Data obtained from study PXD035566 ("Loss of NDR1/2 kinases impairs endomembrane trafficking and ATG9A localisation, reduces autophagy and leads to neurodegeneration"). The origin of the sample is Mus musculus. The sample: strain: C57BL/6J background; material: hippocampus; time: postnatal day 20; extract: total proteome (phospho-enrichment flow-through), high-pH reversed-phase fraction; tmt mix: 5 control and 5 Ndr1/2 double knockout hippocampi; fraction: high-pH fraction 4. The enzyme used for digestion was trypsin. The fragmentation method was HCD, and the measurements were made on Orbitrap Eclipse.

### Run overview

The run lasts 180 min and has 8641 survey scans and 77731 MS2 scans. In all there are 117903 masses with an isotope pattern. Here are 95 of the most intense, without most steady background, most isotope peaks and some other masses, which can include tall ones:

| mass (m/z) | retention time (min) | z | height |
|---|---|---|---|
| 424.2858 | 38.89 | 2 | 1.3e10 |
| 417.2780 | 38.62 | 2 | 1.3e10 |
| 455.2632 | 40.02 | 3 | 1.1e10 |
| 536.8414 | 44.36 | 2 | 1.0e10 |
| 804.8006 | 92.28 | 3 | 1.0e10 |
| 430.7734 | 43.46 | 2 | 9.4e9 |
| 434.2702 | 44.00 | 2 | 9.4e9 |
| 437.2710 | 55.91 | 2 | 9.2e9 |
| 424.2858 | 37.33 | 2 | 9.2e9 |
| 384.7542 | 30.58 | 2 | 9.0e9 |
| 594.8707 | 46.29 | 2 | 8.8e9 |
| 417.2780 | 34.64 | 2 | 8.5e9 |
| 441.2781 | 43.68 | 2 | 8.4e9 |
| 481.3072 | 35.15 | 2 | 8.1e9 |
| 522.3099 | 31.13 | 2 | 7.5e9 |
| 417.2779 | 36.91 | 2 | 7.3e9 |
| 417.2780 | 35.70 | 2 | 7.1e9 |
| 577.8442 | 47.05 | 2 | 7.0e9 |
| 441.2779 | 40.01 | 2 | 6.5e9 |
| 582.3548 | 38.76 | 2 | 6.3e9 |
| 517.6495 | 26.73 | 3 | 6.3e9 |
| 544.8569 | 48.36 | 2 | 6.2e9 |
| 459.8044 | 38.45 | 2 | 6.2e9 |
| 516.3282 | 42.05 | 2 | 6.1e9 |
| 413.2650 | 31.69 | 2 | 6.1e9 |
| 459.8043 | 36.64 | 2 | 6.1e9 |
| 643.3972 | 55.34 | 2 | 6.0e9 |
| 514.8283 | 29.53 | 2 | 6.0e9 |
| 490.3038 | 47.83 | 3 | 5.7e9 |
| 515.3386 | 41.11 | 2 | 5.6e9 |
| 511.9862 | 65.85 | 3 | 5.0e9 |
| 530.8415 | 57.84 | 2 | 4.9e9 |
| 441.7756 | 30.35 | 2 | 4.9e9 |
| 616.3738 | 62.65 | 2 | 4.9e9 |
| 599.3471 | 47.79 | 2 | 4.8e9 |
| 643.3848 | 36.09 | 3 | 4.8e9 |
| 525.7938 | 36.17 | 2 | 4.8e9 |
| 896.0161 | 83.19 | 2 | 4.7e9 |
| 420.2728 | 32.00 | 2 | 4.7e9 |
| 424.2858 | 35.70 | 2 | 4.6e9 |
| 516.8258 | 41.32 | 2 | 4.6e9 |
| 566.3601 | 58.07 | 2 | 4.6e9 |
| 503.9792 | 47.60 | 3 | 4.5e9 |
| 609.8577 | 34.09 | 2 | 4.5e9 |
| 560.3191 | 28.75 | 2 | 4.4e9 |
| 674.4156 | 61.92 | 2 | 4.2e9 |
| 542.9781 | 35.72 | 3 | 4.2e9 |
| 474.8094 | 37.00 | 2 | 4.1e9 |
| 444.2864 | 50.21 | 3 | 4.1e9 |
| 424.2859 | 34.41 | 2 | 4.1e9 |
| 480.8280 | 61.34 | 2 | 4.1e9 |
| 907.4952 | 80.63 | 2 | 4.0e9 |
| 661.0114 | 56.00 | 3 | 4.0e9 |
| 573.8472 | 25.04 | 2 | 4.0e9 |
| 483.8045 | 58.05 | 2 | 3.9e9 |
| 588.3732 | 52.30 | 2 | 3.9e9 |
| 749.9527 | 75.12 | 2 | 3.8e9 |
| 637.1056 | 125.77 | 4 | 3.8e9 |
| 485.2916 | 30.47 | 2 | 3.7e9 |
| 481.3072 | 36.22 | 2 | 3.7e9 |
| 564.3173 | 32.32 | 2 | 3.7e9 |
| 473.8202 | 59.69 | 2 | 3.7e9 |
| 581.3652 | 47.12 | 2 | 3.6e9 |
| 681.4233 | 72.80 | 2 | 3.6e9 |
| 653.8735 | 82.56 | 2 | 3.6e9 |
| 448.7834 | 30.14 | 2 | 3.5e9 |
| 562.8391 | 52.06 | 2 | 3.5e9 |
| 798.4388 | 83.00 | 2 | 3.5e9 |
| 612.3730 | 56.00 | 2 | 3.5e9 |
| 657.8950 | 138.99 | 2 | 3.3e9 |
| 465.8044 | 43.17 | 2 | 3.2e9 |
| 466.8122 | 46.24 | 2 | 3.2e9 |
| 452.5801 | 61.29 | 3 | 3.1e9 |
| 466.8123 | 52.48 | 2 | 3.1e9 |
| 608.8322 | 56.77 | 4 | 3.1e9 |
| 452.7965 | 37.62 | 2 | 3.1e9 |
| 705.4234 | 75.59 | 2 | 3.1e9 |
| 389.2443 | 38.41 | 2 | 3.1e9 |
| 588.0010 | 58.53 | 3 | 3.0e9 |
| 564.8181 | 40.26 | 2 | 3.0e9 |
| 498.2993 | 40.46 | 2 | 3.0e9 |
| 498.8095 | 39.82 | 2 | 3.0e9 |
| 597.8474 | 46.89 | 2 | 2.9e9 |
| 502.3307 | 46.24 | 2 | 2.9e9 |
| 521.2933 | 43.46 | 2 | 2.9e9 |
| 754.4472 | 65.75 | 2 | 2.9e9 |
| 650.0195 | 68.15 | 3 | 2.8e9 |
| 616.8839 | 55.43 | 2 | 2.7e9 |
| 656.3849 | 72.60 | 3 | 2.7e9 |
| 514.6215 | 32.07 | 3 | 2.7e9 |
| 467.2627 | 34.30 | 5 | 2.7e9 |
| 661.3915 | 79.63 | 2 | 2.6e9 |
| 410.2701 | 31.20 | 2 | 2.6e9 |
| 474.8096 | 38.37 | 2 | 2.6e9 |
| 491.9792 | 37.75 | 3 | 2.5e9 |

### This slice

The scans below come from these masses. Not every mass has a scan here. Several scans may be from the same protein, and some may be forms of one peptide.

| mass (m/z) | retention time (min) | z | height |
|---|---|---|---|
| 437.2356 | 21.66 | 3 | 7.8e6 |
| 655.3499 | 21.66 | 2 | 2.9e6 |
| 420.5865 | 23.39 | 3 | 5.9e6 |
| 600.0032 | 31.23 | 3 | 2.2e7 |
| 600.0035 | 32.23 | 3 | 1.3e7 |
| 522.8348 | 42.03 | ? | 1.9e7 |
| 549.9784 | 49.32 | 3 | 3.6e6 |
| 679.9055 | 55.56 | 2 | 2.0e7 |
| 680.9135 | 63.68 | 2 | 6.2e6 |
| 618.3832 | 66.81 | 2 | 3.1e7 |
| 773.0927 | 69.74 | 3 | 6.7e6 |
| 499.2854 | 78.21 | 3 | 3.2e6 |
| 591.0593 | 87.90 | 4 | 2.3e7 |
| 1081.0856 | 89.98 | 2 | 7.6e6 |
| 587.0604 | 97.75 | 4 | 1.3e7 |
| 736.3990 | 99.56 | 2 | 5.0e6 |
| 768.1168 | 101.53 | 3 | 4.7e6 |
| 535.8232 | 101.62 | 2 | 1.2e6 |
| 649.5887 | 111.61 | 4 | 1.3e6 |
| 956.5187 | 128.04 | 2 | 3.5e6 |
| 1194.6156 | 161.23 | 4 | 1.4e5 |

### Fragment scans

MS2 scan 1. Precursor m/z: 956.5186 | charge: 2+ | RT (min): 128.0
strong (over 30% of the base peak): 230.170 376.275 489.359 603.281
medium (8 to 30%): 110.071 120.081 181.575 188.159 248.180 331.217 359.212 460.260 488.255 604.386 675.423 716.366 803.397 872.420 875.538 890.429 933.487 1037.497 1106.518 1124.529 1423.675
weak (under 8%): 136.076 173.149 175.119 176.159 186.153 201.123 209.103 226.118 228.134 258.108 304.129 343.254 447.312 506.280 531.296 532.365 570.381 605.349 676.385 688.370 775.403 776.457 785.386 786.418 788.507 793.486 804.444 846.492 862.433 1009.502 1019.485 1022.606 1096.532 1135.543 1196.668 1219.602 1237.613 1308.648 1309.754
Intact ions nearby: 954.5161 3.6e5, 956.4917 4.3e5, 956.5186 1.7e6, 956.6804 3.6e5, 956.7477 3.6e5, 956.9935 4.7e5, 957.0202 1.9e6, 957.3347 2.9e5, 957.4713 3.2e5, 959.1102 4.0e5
Explained peaks: whole tag 230.170 | b3 603.281 | y2 489.359 | y1 376.275 | b1 359.212 | b5 803.397 | b4 716.366 | b2 488.255 | b8 1124.529 | b6 890.429 | a1 331.217 | b8-H2O 1106.518 | y4 675.423 | b11 1423.675 | Imm-F 120.081 | b7 1037.497 | b6-H2O 872.420 | y3 604.386 | y6 875.538 | a2 460.260 | a7 1009.502 | a5 775.403 | a6 862.433 | b7-H2O 1019.485 | internal LS 201.123 | y9 1196.668 | b5-H2O 785.386 | b9-H2O 1219.602 | y5 788.507 | y7 1022.606 | a4 688.370 | a8 1096.532 | y10 1309.754 | b10 1308.648 | b9 1237.613
Proposed peptide: [TMT6plex]-EEDLSSFSIADLK[TMT6plex], probability 0.99

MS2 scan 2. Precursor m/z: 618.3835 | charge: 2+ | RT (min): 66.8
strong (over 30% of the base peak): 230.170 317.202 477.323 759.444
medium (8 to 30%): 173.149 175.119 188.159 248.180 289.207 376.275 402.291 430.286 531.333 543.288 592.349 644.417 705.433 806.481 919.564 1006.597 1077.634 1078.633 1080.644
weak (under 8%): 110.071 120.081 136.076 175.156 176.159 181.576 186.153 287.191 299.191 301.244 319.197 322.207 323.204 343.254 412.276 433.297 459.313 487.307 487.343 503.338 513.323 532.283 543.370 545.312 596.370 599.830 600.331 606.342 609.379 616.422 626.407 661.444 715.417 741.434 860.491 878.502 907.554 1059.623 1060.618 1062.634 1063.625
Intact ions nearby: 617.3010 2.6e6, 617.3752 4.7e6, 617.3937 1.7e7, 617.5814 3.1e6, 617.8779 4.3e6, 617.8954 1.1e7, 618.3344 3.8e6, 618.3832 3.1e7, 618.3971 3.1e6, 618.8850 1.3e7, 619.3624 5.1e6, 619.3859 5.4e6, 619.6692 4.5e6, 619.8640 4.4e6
Explained peaks: whole tag 230.170 | y2 477.323 | b5 759.444 | b1 317.202 | b3 531.333 | b2 430.286 | y1 376.275 | y3 592.349 | a1 289.207 | y5 806.481 | a2 402.291 | y4 705.433 | b4 644.417 | y6 919.564 | a3 503.338 | b3-H2O 513.323 | b6 860.491 | b4-H2O 626.407 | b2-H2O 412.276 | precursor-H2O++ 609.379 | a4 616.422 | b5-H2O 741.434 | y2-H2O 459.313
Proposed peptide: [TMT6plex]-SLTLDTK[TMT6plex], probability 0.99

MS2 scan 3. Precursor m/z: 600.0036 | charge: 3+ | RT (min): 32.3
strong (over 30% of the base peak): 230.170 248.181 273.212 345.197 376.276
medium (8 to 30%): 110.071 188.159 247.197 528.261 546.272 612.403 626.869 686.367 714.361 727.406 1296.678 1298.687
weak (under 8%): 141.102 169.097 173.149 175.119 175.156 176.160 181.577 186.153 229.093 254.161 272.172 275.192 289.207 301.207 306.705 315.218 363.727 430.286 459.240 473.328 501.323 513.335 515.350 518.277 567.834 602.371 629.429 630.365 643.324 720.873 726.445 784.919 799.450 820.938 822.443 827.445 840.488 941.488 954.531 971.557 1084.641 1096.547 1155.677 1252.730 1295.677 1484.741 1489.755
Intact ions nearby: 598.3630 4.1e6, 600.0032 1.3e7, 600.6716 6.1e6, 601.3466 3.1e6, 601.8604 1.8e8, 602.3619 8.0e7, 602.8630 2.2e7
Explained peaks: whole tag 230.170 | b1 345.197 | y1 376.276 | b6 714.361 | y3-NH3 612.403 | b4 546.272 | y12++ 727.406 | a6 686.367 | y9++ 626.869 | b4-H2O 528.261 | a4 518.277 | internal PA 169.097 | y9 1252.730 | y6-NH3 954.531 | y6 971.557 | y4-NH3 726.445 | y3 629.429 | b7 827.445 | y7 1084.641 | y3++ 315.218 | y3-NH3++ 306.705 | y2-NH3 515.350 | b3 459.240 | y5-NH3 840.488 | internal NN 229.093 | y8 1155.677 | internal PA-CO 141.102 | y4-NH3++ 363.727 | internal PR 254.161 | b8 941.488 | a7 799.450 | b5 643.324
Proposed peptide: [TMT6plex]-N[Deamidated]GGSPALNNNPRK[TMT6plex], probability 0.99

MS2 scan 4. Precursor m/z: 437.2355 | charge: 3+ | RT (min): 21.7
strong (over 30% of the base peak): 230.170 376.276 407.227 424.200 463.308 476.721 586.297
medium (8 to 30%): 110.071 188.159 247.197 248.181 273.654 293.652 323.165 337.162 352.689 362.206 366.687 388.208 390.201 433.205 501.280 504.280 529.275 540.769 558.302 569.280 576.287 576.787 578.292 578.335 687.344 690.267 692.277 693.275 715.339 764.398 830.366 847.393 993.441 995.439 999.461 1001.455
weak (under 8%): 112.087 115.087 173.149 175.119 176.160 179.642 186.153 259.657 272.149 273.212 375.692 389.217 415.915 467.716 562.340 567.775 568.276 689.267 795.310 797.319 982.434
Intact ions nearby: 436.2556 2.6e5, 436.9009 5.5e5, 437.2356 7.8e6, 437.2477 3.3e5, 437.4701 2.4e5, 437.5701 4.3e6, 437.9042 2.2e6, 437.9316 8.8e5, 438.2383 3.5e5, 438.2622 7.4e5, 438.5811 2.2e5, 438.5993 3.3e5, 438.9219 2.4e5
Explained peaks: whole tag 230.170 | y2 463.308 | b5++ 424.200 | y1 376.276 | b3-NH3 586.297 | y3 578.335 | b1 390.201 | b2-NH3 529.275 | b5-NH3 830.366 | a1 362.206 | b4++ 366.687 | y5 764.398 | b4-NH3 715.339 | b2++ 273.654 | b3-NH3++ 293.652 | b5 847.393 | Imm-R-NH3 112.087 | b6++ 467.716
Proposed peptide: [TMT6plex]-C[Carbamidomethyl]RGEDSK[TMT6plex], probability 0.99

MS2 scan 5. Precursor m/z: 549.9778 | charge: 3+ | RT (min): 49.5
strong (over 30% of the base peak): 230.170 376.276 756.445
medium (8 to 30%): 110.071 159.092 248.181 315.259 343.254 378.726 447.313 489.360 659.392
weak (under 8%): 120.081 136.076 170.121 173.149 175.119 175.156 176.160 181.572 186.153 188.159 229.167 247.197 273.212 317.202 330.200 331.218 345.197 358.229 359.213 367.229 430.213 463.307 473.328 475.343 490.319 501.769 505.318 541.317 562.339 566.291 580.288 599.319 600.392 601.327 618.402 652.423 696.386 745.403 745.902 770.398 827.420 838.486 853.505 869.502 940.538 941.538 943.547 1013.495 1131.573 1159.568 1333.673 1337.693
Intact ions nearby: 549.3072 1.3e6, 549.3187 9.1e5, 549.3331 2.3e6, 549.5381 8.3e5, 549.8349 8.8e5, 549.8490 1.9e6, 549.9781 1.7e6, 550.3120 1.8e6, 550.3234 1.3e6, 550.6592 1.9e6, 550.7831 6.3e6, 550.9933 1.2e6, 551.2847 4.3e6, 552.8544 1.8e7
Explained peaks: whole tag 230.170 | y1 376.276 | y2 489.360 | Imm-W 159.092 | y3 618.402 | b6-NH3 827.420 | b8++ 580.288 | b8 1159.568 | a8 1131.573 | b5-NH3 770.398 | y3-H2O 600.392 | b1 358.229 | b7-NH3 1013.495
Proposed peptide: [TMT6plex]-QREGSGWELK[TMT6plex], probability 0.75; else something else, probability 0.25

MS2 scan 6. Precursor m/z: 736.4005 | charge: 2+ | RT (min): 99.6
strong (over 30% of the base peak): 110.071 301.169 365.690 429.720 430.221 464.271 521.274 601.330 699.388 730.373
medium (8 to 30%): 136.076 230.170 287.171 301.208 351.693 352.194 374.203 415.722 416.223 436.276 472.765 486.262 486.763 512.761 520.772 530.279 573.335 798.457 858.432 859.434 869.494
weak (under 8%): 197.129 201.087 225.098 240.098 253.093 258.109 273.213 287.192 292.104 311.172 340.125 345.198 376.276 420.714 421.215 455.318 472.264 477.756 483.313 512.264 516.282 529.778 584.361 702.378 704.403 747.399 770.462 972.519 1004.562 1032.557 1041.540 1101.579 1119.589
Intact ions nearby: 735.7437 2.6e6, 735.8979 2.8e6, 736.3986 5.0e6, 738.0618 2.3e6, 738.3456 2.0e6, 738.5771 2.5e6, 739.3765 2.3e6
Explained peaks: y7++ 429.720 | y5 601.330 | y6++ 365.690 | y6 730.373 | y5++ 301.169 | whole tag 230.170 | b1 301.208 | y7 858.432 | a1 273.213 | y7-H2O++ 420.714 | b7 972.519
Proposed peptide: [TMT6plex]-AELAQETDPLR, probability 0.80; else something else, probability 0.20

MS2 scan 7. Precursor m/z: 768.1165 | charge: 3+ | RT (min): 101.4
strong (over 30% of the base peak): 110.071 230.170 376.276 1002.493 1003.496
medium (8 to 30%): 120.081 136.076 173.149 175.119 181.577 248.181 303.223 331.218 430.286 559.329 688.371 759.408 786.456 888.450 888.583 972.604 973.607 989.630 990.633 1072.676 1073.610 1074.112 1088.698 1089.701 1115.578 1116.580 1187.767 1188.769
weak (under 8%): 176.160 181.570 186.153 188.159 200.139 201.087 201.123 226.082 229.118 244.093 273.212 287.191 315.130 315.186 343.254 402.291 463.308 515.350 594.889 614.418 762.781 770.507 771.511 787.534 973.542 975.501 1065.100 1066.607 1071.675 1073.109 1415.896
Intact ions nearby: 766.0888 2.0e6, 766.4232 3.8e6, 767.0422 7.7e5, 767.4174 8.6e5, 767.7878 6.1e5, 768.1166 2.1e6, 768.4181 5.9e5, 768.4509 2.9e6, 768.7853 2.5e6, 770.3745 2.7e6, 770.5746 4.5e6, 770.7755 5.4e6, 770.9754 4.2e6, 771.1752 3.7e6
Explained peaks: whole tag 230.170 | b7 isotope 1003.496 | y1 376.276 | b7 1002.493 | b4 688.371 | b1 331.218 | b6 888.450 | y8 isotope 1089.701 | y9 isotope 1188.769 | b5 759.408 | b3 559.329 | y8 1088.698 | y7 isotope 990.633 | y7 989.630 | b2 430.286 | y9 1187.767 | a1 303.223 | b8 isotope 1116.580 | y7-NH3 isotope 973.607 | b8 1115.578 | y6 888.583 | y7-NH3 972.604 | y3-NH3 614.418 | y2-NH3 515.350 | y8-NH3 1071.675 | a2 402.291 | y5 787.534 | internal AEN 315.130 | y5-NH3 770.507
Proposed peptide: [TMT6plex]-TVEEAENIVVTTGVVRK[TMT6plex], probability 0.99

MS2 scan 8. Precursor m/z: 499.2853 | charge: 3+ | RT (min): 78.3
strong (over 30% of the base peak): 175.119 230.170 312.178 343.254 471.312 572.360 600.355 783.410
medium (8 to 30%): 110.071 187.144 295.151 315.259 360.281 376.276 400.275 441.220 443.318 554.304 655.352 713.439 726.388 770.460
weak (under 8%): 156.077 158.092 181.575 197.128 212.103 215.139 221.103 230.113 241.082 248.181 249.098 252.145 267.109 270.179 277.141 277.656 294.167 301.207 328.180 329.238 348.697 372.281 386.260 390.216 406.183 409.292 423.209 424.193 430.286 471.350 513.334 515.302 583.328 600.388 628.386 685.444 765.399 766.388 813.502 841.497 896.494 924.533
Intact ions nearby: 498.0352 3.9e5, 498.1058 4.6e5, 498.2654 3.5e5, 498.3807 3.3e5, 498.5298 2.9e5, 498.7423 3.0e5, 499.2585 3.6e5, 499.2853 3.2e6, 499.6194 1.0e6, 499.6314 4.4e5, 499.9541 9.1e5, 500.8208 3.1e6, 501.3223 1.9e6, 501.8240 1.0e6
Explained peaks: b3 600.355 | b2 471.312 | y2 312.178 | b1 343.254 | whole tag 230.170 | y7 783.410 | a3 572.360 | y1 175.119 | b5 770.460 | y5 655.352 | Imm-H 110.071 | y3 441.220 | y4 554.304 | a1 315.259 | b4 713.439 | y2-NH3 295.151 | internal TL-CO 187.144 | y6 726.388 | a2 443.318 | y7-H2O 765.399 | b6 841.497 | internal EH 267.109 | internal EH-H2O 249.098 | y1-NH3 158.092 | internal GAT 230.113 | y3-NH3 424.193 | internal TL 215.139 | y7-NH3 766.388 | a6 813.502 | internal TL-H2O 197.128 | y3-H2O 423.209 | a4 685.444 | y8 896.494 | y2-H2O 294.167 | y5++ 328.180 | internal GAT-H2O 212.103 | b3-NH3 583.328 | b7-H2O 924.533 | y4++ 277.656
Proposed peptide: [TMT6plex]-LQELGATLEHR, probability 0.99

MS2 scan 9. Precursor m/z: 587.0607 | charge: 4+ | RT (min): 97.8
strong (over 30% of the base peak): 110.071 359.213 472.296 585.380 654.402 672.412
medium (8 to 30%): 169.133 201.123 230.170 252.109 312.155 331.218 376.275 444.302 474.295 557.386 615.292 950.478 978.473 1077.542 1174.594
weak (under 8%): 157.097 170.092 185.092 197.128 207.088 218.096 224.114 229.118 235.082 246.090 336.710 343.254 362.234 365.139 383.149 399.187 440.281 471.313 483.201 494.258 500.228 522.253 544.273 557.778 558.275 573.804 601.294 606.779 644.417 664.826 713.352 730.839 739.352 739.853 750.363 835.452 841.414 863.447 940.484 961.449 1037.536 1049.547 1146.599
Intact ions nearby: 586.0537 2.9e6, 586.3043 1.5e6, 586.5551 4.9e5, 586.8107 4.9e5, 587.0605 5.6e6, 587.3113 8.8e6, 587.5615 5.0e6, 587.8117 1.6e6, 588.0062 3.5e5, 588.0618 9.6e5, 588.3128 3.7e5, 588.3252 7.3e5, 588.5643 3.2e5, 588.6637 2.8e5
Explained peaks: b2 472.296 | b1 359.213 | b3 585.380 | b4 672.412 | Imm-H 110.071 | b4-H2O 654.402 | a2 444.302 | internal PV-CO 169.133 | internal NH 252.109 | whole tag 230.170 | internal PVD 312.155 | a1 331.218 | internal LS 201.123 | a3 557.386 | y4 500.228 | a4 644.417 | y12++ isotope 739.853 | internal PV 197.128 | internal NM-CO 218.096 | y12++ 739.352 | internal NM 246.090 | internal DI 229.118 | internal SP-CO 157.097 | y12-NH3++ 730.839 | y4-NH3 483.201 | internal HNM 383.149 | internal SP 185.092 | internal SPVD 399.187 | internal NH-CO 224.114 | internal RNNH 522.253
Proposed peptide: [TMT6plex]-EILSPVDIIDRNNHHNMV, probability 0.90

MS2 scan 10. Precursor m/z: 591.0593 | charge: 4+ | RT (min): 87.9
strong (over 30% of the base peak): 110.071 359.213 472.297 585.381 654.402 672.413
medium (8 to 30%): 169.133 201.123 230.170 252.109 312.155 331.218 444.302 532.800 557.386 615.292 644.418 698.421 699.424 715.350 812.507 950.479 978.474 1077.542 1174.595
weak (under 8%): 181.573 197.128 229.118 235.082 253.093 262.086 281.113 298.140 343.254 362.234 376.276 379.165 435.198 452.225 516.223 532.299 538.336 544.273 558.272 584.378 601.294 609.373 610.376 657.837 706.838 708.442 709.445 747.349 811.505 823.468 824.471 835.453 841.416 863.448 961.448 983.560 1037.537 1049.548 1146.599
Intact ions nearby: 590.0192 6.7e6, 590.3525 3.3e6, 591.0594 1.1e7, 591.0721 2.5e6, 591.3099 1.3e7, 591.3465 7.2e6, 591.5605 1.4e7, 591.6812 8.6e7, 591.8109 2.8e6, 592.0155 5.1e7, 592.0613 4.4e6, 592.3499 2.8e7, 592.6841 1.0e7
Compared with scan 9, the neutral mass is about 15.99 Da heavier. Shared peaks include scan 9's b1, b2, b3 and b4. Moved by the same mass, divided by the ion's charge: scan 9's y4 to 516.223, y12++ to 747.349.
Explained peaks: b2 472.297 | b1 359.213 | b3 585.381 | b4 672.413 | Imm-H 110.071 | b4-H2O 654.402 | a2 444.302 | internal PV-CO 169.133 | whole tag 230.170 | a1 331.218 | internal PVD 312.155 | y2-CH4SO 201.123 | internal NH 252.109 | a4 644.418 | a3 557.386 | y12-CH4SO++ 715.350 | y4 516.223 | y4-CH4SO 452.225 | internal NM[Oxidation] 262.086 | y12++ 747.349 | internal PV 197.128 | b7 983.560 | y3 379.165 | internal DI 229.118
Proposed peptide: [TMT6plex]-EILSPVDIIDRNNHHNM[Oxidation]V, probability 0.90
Apparently also in the isolation window: [TMT6plex]-IIENLHDVAYK[TMT6plex] [z=3] - y1 376.276 | y3 610.376 | b4 699.424 | y4 709.445 | b5 812.507 | y5 824.471

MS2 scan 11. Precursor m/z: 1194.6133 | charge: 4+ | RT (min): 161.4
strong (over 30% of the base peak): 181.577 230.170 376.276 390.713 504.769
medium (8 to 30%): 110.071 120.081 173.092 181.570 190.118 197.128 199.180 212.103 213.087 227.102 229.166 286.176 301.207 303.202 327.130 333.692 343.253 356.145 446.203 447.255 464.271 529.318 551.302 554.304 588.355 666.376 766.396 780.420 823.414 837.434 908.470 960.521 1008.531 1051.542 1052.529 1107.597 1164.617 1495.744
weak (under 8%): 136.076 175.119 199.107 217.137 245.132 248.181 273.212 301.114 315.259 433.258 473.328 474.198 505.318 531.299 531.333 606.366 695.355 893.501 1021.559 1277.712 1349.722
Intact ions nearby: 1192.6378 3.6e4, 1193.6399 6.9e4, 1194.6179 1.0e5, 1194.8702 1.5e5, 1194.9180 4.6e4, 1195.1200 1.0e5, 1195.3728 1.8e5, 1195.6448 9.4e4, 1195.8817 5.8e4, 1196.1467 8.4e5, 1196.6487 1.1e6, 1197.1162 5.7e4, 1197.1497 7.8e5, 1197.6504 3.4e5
Explained peaks: no assignments
Proposed peptide: unknown

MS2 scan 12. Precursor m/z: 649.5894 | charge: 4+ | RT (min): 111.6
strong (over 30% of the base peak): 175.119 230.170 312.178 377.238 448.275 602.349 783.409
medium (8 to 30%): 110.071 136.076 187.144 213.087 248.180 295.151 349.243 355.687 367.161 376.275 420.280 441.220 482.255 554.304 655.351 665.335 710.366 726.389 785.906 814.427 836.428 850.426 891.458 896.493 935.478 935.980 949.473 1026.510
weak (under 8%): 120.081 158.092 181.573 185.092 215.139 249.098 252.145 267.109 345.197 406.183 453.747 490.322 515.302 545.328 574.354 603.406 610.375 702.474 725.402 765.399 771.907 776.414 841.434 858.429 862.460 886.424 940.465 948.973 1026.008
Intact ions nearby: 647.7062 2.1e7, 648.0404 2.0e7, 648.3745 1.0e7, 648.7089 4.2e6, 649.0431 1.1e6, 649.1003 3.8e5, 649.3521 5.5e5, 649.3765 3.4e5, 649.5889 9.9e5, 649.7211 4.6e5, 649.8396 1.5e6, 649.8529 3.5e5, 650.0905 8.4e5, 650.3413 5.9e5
Relative to scan 8, the neutral mass is about 1099.49 Da heavier. The peaks in common include scan 8's y1, y2, y3, y4, y5, y6, y7 and y8.
Explained peaks: b2 448.275 | b4 602.349 | b1 377.238 | y2 312.178 | y7 783.409 | y1 175.119 | whole tag 230.170 | Imm-H 110.071 | b13++ 850.426 | y5 655.351 | y4 554.304 | y3 441.220 | a2 420.280 | a1 349.243 | b6 814.427 | internal PD 213.087 | b12++ 785.906 | b15++ isotope 935.980 | y16++ isotope 949.473 | internal TL-CO 187.144 | y15++ 891.458 | y8 896.493 | b10++ 665.335 | y6 726.389 | b15++ 935.478 | y2-NH3 295.151 | internal PGPD 367.161 | b8-H2O 1026.510 | a4 574.354 | Imm-F 120.081 | y13++ 776.414 | y16++ 948.973 | b3 545.328 | y16-NH3++ 940.465 | internal EH-H2O 249.098 | internal PD-CO 185.092 | internal TL 215.139 | y7-H2O 765.399 | y18++ 1026.008 | internal EH 267.109 | y1-NH3 158.092
Proposed peptide: [TMT6plex]-FAPGPDTEERLQELGATLEHR, probability 0.99

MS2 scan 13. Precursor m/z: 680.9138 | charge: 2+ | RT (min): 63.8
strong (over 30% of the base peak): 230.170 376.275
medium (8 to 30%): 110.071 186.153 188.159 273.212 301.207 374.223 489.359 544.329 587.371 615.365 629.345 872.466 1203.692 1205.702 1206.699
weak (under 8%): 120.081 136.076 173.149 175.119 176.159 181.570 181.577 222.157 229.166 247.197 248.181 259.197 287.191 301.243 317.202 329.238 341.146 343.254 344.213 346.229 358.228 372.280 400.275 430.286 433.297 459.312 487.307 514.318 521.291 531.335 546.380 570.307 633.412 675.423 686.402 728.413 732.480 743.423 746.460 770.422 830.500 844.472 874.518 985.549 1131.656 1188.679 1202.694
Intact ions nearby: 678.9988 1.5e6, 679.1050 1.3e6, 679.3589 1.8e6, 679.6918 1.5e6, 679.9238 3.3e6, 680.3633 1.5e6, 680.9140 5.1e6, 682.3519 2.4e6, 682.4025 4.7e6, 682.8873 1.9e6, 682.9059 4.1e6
Explained peaks: whole tag 230.170 | y1 376.275 | b8 872.466 | b4 544.329 | y2 489.359 | b2 374.223 | b5 615.365 | a5 587.371 | y7 874.518 | b3 487.307 | a3 459.312 | b1 287.191 | b6 686.402 | a2 346.229 | a8 844.472 | b9 985.549 | y4 675.423 | b7 743.423 | y5 746.460 | a1 259.197
Proposed peptide: [TMT6plex]-GSLGAAGELK[TMT6plex], probability 0.99

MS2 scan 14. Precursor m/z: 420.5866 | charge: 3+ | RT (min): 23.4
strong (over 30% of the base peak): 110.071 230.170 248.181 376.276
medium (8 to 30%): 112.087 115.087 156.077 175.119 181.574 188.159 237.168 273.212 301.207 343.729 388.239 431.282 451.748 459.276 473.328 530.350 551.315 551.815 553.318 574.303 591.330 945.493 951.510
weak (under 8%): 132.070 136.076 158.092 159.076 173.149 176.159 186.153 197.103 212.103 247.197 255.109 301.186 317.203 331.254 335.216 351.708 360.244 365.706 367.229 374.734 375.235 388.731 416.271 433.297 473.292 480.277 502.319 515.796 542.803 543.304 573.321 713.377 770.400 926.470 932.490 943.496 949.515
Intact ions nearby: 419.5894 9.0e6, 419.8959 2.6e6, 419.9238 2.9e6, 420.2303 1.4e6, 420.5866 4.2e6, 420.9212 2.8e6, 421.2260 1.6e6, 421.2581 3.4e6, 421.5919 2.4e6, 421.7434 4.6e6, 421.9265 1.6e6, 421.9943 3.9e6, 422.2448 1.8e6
Explained peaks: whole tag 230.170 | y1 376.276 | b4 574.303 | y2 473.328 | y3 530.350 | b2 388.239 | b1 301.207 | b3 459.276 | y4++ 343.729 | a1 273.212 | y2++ 237.168 | a3 431.282 | Imm-R-NH3 112.087 | y4-NH3++ 335.216 | b5++ 365.706 | b6-NH3 770.400 | a2 360.244 | b5-NH3 713.377 | y7++ 480.277
Proposed peptide: [TMT6plex]-ASADRGPK[TMT6plex], probability 0.99

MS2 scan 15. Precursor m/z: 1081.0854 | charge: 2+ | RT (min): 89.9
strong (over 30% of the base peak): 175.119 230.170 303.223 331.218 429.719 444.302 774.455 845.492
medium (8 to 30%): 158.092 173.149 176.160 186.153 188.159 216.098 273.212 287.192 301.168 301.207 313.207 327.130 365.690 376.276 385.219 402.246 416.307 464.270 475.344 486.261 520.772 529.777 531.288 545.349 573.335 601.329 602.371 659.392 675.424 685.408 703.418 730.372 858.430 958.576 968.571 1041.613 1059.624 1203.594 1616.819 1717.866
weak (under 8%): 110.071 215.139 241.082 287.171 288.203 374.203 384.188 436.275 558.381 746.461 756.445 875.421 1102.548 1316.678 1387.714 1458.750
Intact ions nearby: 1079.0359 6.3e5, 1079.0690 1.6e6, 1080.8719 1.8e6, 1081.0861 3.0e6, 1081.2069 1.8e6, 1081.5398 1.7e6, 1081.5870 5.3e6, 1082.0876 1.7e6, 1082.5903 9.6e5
Explained peaks: whole tag 230.170 | b1 331.218 | b7 845.492 | a1 303.223 | b6 774.455 | y1 175.119 | b2 444.302 | b5 703.418 | b3 545.349 | y4 531.288 | b8 958.576 | b4 602.371 | y3 402.246 | a2 416.307 | a5 675.424 | internal QS 216.098 | y3-NH3 385.219 | y15 1616.819 | y10 1203.594 | b9-H2O 1041.613 | y1-NH3 158.092 | b5-H2O 685.408 | y16 1717.866 | b9 1059.624 | y2 288.203 | y7 875.421 | y13 1458.750 | internal LT 215.139 | a6 746.461 | y12 1387.714 | y11 1316.678 | y9 1102.548 | b6-H2O 756.445
Proposed peptide: [TMT6plex]-TLTGTAALTVQSQEENLR, probability 0.99

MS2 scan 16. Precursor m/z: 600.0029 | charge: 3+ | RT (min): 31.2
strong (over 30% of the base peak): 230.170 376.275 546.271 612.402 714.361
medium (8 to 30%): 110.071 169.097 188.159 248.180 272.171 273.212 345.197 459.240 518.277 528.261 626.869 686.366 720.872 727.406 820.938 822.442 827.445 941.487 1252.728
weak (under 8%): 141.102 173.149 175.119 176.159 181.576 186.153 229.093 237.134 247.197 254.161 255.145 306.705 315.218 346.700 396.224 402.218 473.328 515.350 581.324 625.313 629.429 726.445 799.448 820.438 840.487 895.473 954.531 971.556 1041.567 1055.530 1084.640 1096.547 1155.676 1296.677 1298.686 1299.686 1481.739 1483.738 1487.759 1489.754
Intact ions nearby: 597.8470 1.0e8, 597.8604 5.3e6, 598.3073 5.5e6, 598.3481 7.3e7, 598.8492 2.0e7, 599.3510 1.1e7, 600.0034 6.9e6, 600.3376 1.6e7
Same precursor as scan 3. The peaks in common include scan 3's y3, y3++, y6, y7, y8, y9, y9++ and y12++.
Explained peaks: whole tag 230.170 | b4 546.271 | b6 714.361 | y1 376.275 | y3-NH3 612.402 | a6 686.366 | b1 345.197 | a4 518.277 | b4-H2O 528.261 | b3 459.240 | y9++ 626.869 | b7 827.445 | y9 1252.728 | internal PA 169.097 | b8 941.487 | y12++ 727.406 | y2-NH3 515.350 | y4-NH3 726.445 | y3-NH3++ 306.705 | y3++ 315.218 | b2 402.218 | y6 971.556 | y6-NH3 954.531 | y3 629.429 | a7 799.448 | internal PA-CO 141.102 | internal PR 254.161 | b5-H2O 625.313 | internal NN 229.093 | b9 1055.530 | y7 1084.640 | y8 1155.676 | internal PALN 396.224 | y5-NH3 840.487
Proposed peptide: [TMT6plex]-N[Deamidated]GGSPALNNNPRK[TMT6plex], probability 0.99

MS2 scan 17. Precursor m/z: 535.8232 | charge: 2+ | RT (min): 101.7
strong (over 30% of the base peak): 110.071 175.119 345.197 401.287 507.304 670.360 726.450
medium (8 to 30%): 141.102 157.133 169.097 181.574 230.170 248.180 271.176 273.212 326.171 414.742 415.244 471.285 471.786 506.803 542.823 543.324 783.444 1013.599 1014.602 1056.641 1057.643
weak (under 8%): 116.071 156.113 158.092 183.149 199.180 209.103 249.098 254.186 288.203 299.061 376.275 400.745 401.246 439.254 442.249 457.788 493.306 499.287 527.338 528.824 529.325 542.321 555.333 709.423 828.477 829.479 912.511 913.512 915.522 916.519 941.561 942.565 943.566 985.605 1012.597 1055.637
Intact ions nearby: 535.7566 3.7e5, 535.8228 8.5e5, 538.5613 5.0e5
Explained peaks: y6 726.450 | b4 670.360 | b1 345.197 | y3 401.287 | y1 175.119 | whole tag 230.170 | internal PID 326.171 | b5 783.444 | y2-NH3 271.176 | b2 442.249 | internal PIDL 439.254 | y1-NH3 158.092 | b3 555.333 | a3 527.338 | y6-NH3 709.423 | y2 288.203 | y4-NH3 499.287
Proposed peptide: [TMT6plex]-DPIDLLR, probability 0.99

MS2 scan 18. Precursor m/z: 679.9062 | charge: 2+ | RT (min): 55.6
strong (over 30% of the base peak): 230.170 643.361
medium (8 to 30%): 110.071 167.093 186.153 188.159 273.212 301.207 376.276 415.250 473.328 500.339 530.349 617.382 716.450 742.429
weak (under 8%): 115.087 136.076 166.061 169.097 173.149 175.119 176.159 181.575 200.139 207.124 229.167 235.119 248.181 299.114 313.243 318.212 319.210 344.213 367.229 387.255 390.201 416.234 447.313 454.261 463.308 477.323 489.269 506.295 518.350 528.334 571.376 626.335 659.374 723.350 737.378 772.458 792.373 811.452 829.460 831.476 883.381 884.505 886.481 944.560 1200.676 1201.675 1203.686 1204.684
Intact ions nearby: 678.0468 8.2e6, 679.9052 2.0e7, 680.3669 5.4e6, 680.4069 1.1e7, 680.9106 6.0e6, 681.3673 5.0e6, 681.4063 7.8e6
Explained peaks: whole tag 230.170 | b4 643.361 | b2 415.250 | y1 376.276 | y2 473.328 | b1 301.207 | y4 617.382 | a1 273.212 | y3 530.349 | a3 500.339 | y5 716.450 | b5 742.429 | a2 387.255 | b3 528.334 | b6 829.460 | y6 831.476 | b7 886.481 | y7 944.560 | b4-NH3 626.335 | b6-H2O 811.452
Proposed peptide: [TMT6plex]-ANIDVSGPK[TMT6plex], probability 0.99

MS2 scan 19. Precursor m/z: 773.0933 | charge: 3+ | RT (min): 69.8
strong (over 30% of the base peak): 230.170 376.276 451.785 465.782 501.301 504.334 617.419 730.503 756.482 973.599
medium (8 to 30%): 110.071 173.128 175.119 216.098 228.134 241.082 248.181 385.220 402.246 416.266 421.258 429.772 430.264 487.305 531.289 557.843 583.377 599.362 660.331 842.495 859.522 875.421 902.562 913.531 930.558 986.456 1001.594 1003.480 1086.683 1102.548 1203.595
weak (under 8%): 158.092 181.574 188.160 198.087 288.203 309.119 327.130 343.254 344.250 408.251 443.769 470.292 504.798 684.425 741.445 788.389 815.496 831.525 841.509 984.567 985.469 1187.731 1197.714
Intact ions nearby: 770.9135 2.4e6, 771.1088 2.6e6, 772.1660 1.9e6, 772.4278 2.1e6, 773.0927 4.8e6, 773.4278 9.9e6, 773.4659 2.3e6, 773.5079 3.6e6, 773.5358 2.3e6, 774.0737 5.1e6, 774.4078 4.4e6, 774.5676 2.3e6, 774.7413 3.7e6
Against scan 15, this peptide measures about 156.10 Da heavier. Recurring here: that scan's y1, y2, y3, y4, y7, y9 and y10. Moved by the same mass: scan 15's b5 to 859.522 (b6 here), b6 to 930.558 (b7 here), b7 to 1001.594 (b8 here).
Explained peaks: whole tag 230.170 | b8++ 501.301 | b7++ 465.782 | a8 973.599 | y7 875.421 | y1 175.119 | b8 1001.594 | b6++ 430.264 | a7 902.562 | y8 1003.480 | b7 930.558 | y8-NH3 986.456 | b10-H2O++ 599.362 | y4 531.289 | y9 1102.548 | y3 402.246 | y10 1203.595 | internal QS 216.098 | b9++ 557.843 | b6 859.522 | b6-NH3 842.495 | y5 660.331 | y3-NH3 385.220 | b7-NH3 913.531 | b6-H2O++ 421.258 | b3-NH3 583.377 | internal VQ 228.134 | y2 288.203 | a6 831.525 | b4-NH3 684.425 | y1-NH3 158.092 | b8-NH3 984.567 | b10-H2O 1197.714 | y8-H2O 985.469 | y6 788.389 | b2-NH3 470.292 | b6-H2O 841.509 | b5-NH3 741.445 | internal QS-H2O 198.087
Proposed peptide: [TMT6plex]-RTLTGTAALTVQSQEENLR, probability 0.99

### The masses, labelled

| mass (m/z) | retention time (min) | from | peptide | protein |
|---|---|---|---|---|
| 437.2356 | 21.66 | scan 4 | [TMT6plex]-C[Carbamidomethyl]RGEDSK[TMT6plex] | Plpp3 |
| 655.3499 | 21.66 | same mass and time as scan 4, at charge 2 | [TMT6plex]-C[Carbamidomethyl]RGEDSK[TMT6plex] | Plpp3 |
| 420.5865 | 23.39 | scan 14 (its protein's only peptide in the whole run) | [TMT6plex]-ASADRGPK[TMT6plex] | Mkrn3 (rests on one peptide) |
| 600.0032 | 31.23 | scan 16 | [TMT6plex]-N[Deamidated]GGSPALNNNPRK[TMT6plex] | Plpp3 |
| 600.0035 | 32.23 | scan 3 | [TMT6plex]-N[Deamidated]GGSPALNNNPRK[TMT6plex] | Plpp3 |
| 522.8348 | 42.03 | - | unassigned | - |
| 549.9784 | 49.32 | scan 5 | [TMT6plex]-QREGSGWELK[TMT6plex] (uncertain) | Thtpa, if the peptide is right |
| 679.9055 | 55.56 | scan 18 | [TMT6plex]-ANIDVSGPK[TMT6plex] | Ahnak |
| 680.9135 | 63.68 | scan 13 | [TMT6plex]-GSLGAAGELK[TMT6plex] | Ahnak |
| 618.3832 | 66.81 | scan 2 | [TMT6plex]-SLTLDTK[TMT6plex] | Lta4h |
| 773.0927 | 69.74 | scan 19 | [TMT6plex]-RTLTGTAALTVQSQEENLR | Lta4h |
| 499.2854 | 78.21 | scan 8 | [TMT6plex]-LQELGATLEHR | Thtpa |
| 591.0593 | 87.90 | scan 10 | [TMT6plex]-EILSPVDIIDRNNHHNM[Oxidation]V | Plpp3 |
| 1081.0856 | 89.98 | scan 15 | [TMT6plex]-TLTGTAALTVQSQEENLR | Lta4h |
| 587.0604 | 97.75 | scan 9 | [TMT6plex]-EILSPVDIIDRNNHHNMV | Plpp3 |
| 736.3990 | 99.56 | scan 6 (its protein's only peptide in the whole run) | [TMT6plex]-AELAQETDPLR (uncertain) | Pold1, if the peptide is right (rests on one peptide) |
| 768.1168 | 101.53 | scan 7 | [TMT6plex]-TVEEAENIVVTTGVVRK[TMT6plex] | Sncg |
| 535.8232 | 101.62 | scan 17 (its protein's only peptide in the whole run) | [TMT6plex]-DPIDLLR | Frmpd4 (rests on one peptide) |
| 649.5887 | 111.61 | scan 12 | [TMT6plex]-FAPGPDTEERLQELGATLEHR | Thtpa |
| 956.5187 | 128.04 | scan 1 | [TMT6plex]-EEDLSSFSIADLK[TMT6plex] | Lta4h |
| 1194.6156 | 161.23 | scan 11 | unassigned | - |

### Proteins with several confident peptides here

- Scans 1, 2, 15 and 19: 4 peptides of Leukotriene A-4 hydrolase (Lta4h, P24527). These scans cover residues 33-58 and 481-493 of its 611 residues.
- Scans 3, 4, 9, 10 and 16: 3 peptides of Phospholipid phosphatase 3 (Plpp3, Q99JY8). These scans cover residues 16-28, 182-188 and 295-312 of its 312 residues.
- Scans 8 and 12: 2 peptides of Thiamine-triphosphatase (Thtpa, Q8JZL3). These scans cover residues 12-32 of its 224 residues. Scan 5 may belong here too.
- Scans 13 and 18: 2 peptides of AHNAK nucleoprotein (Ahnak, E9Q616). These scans cover residues 1530-1538 and 5243-5252 of its 5656 residues.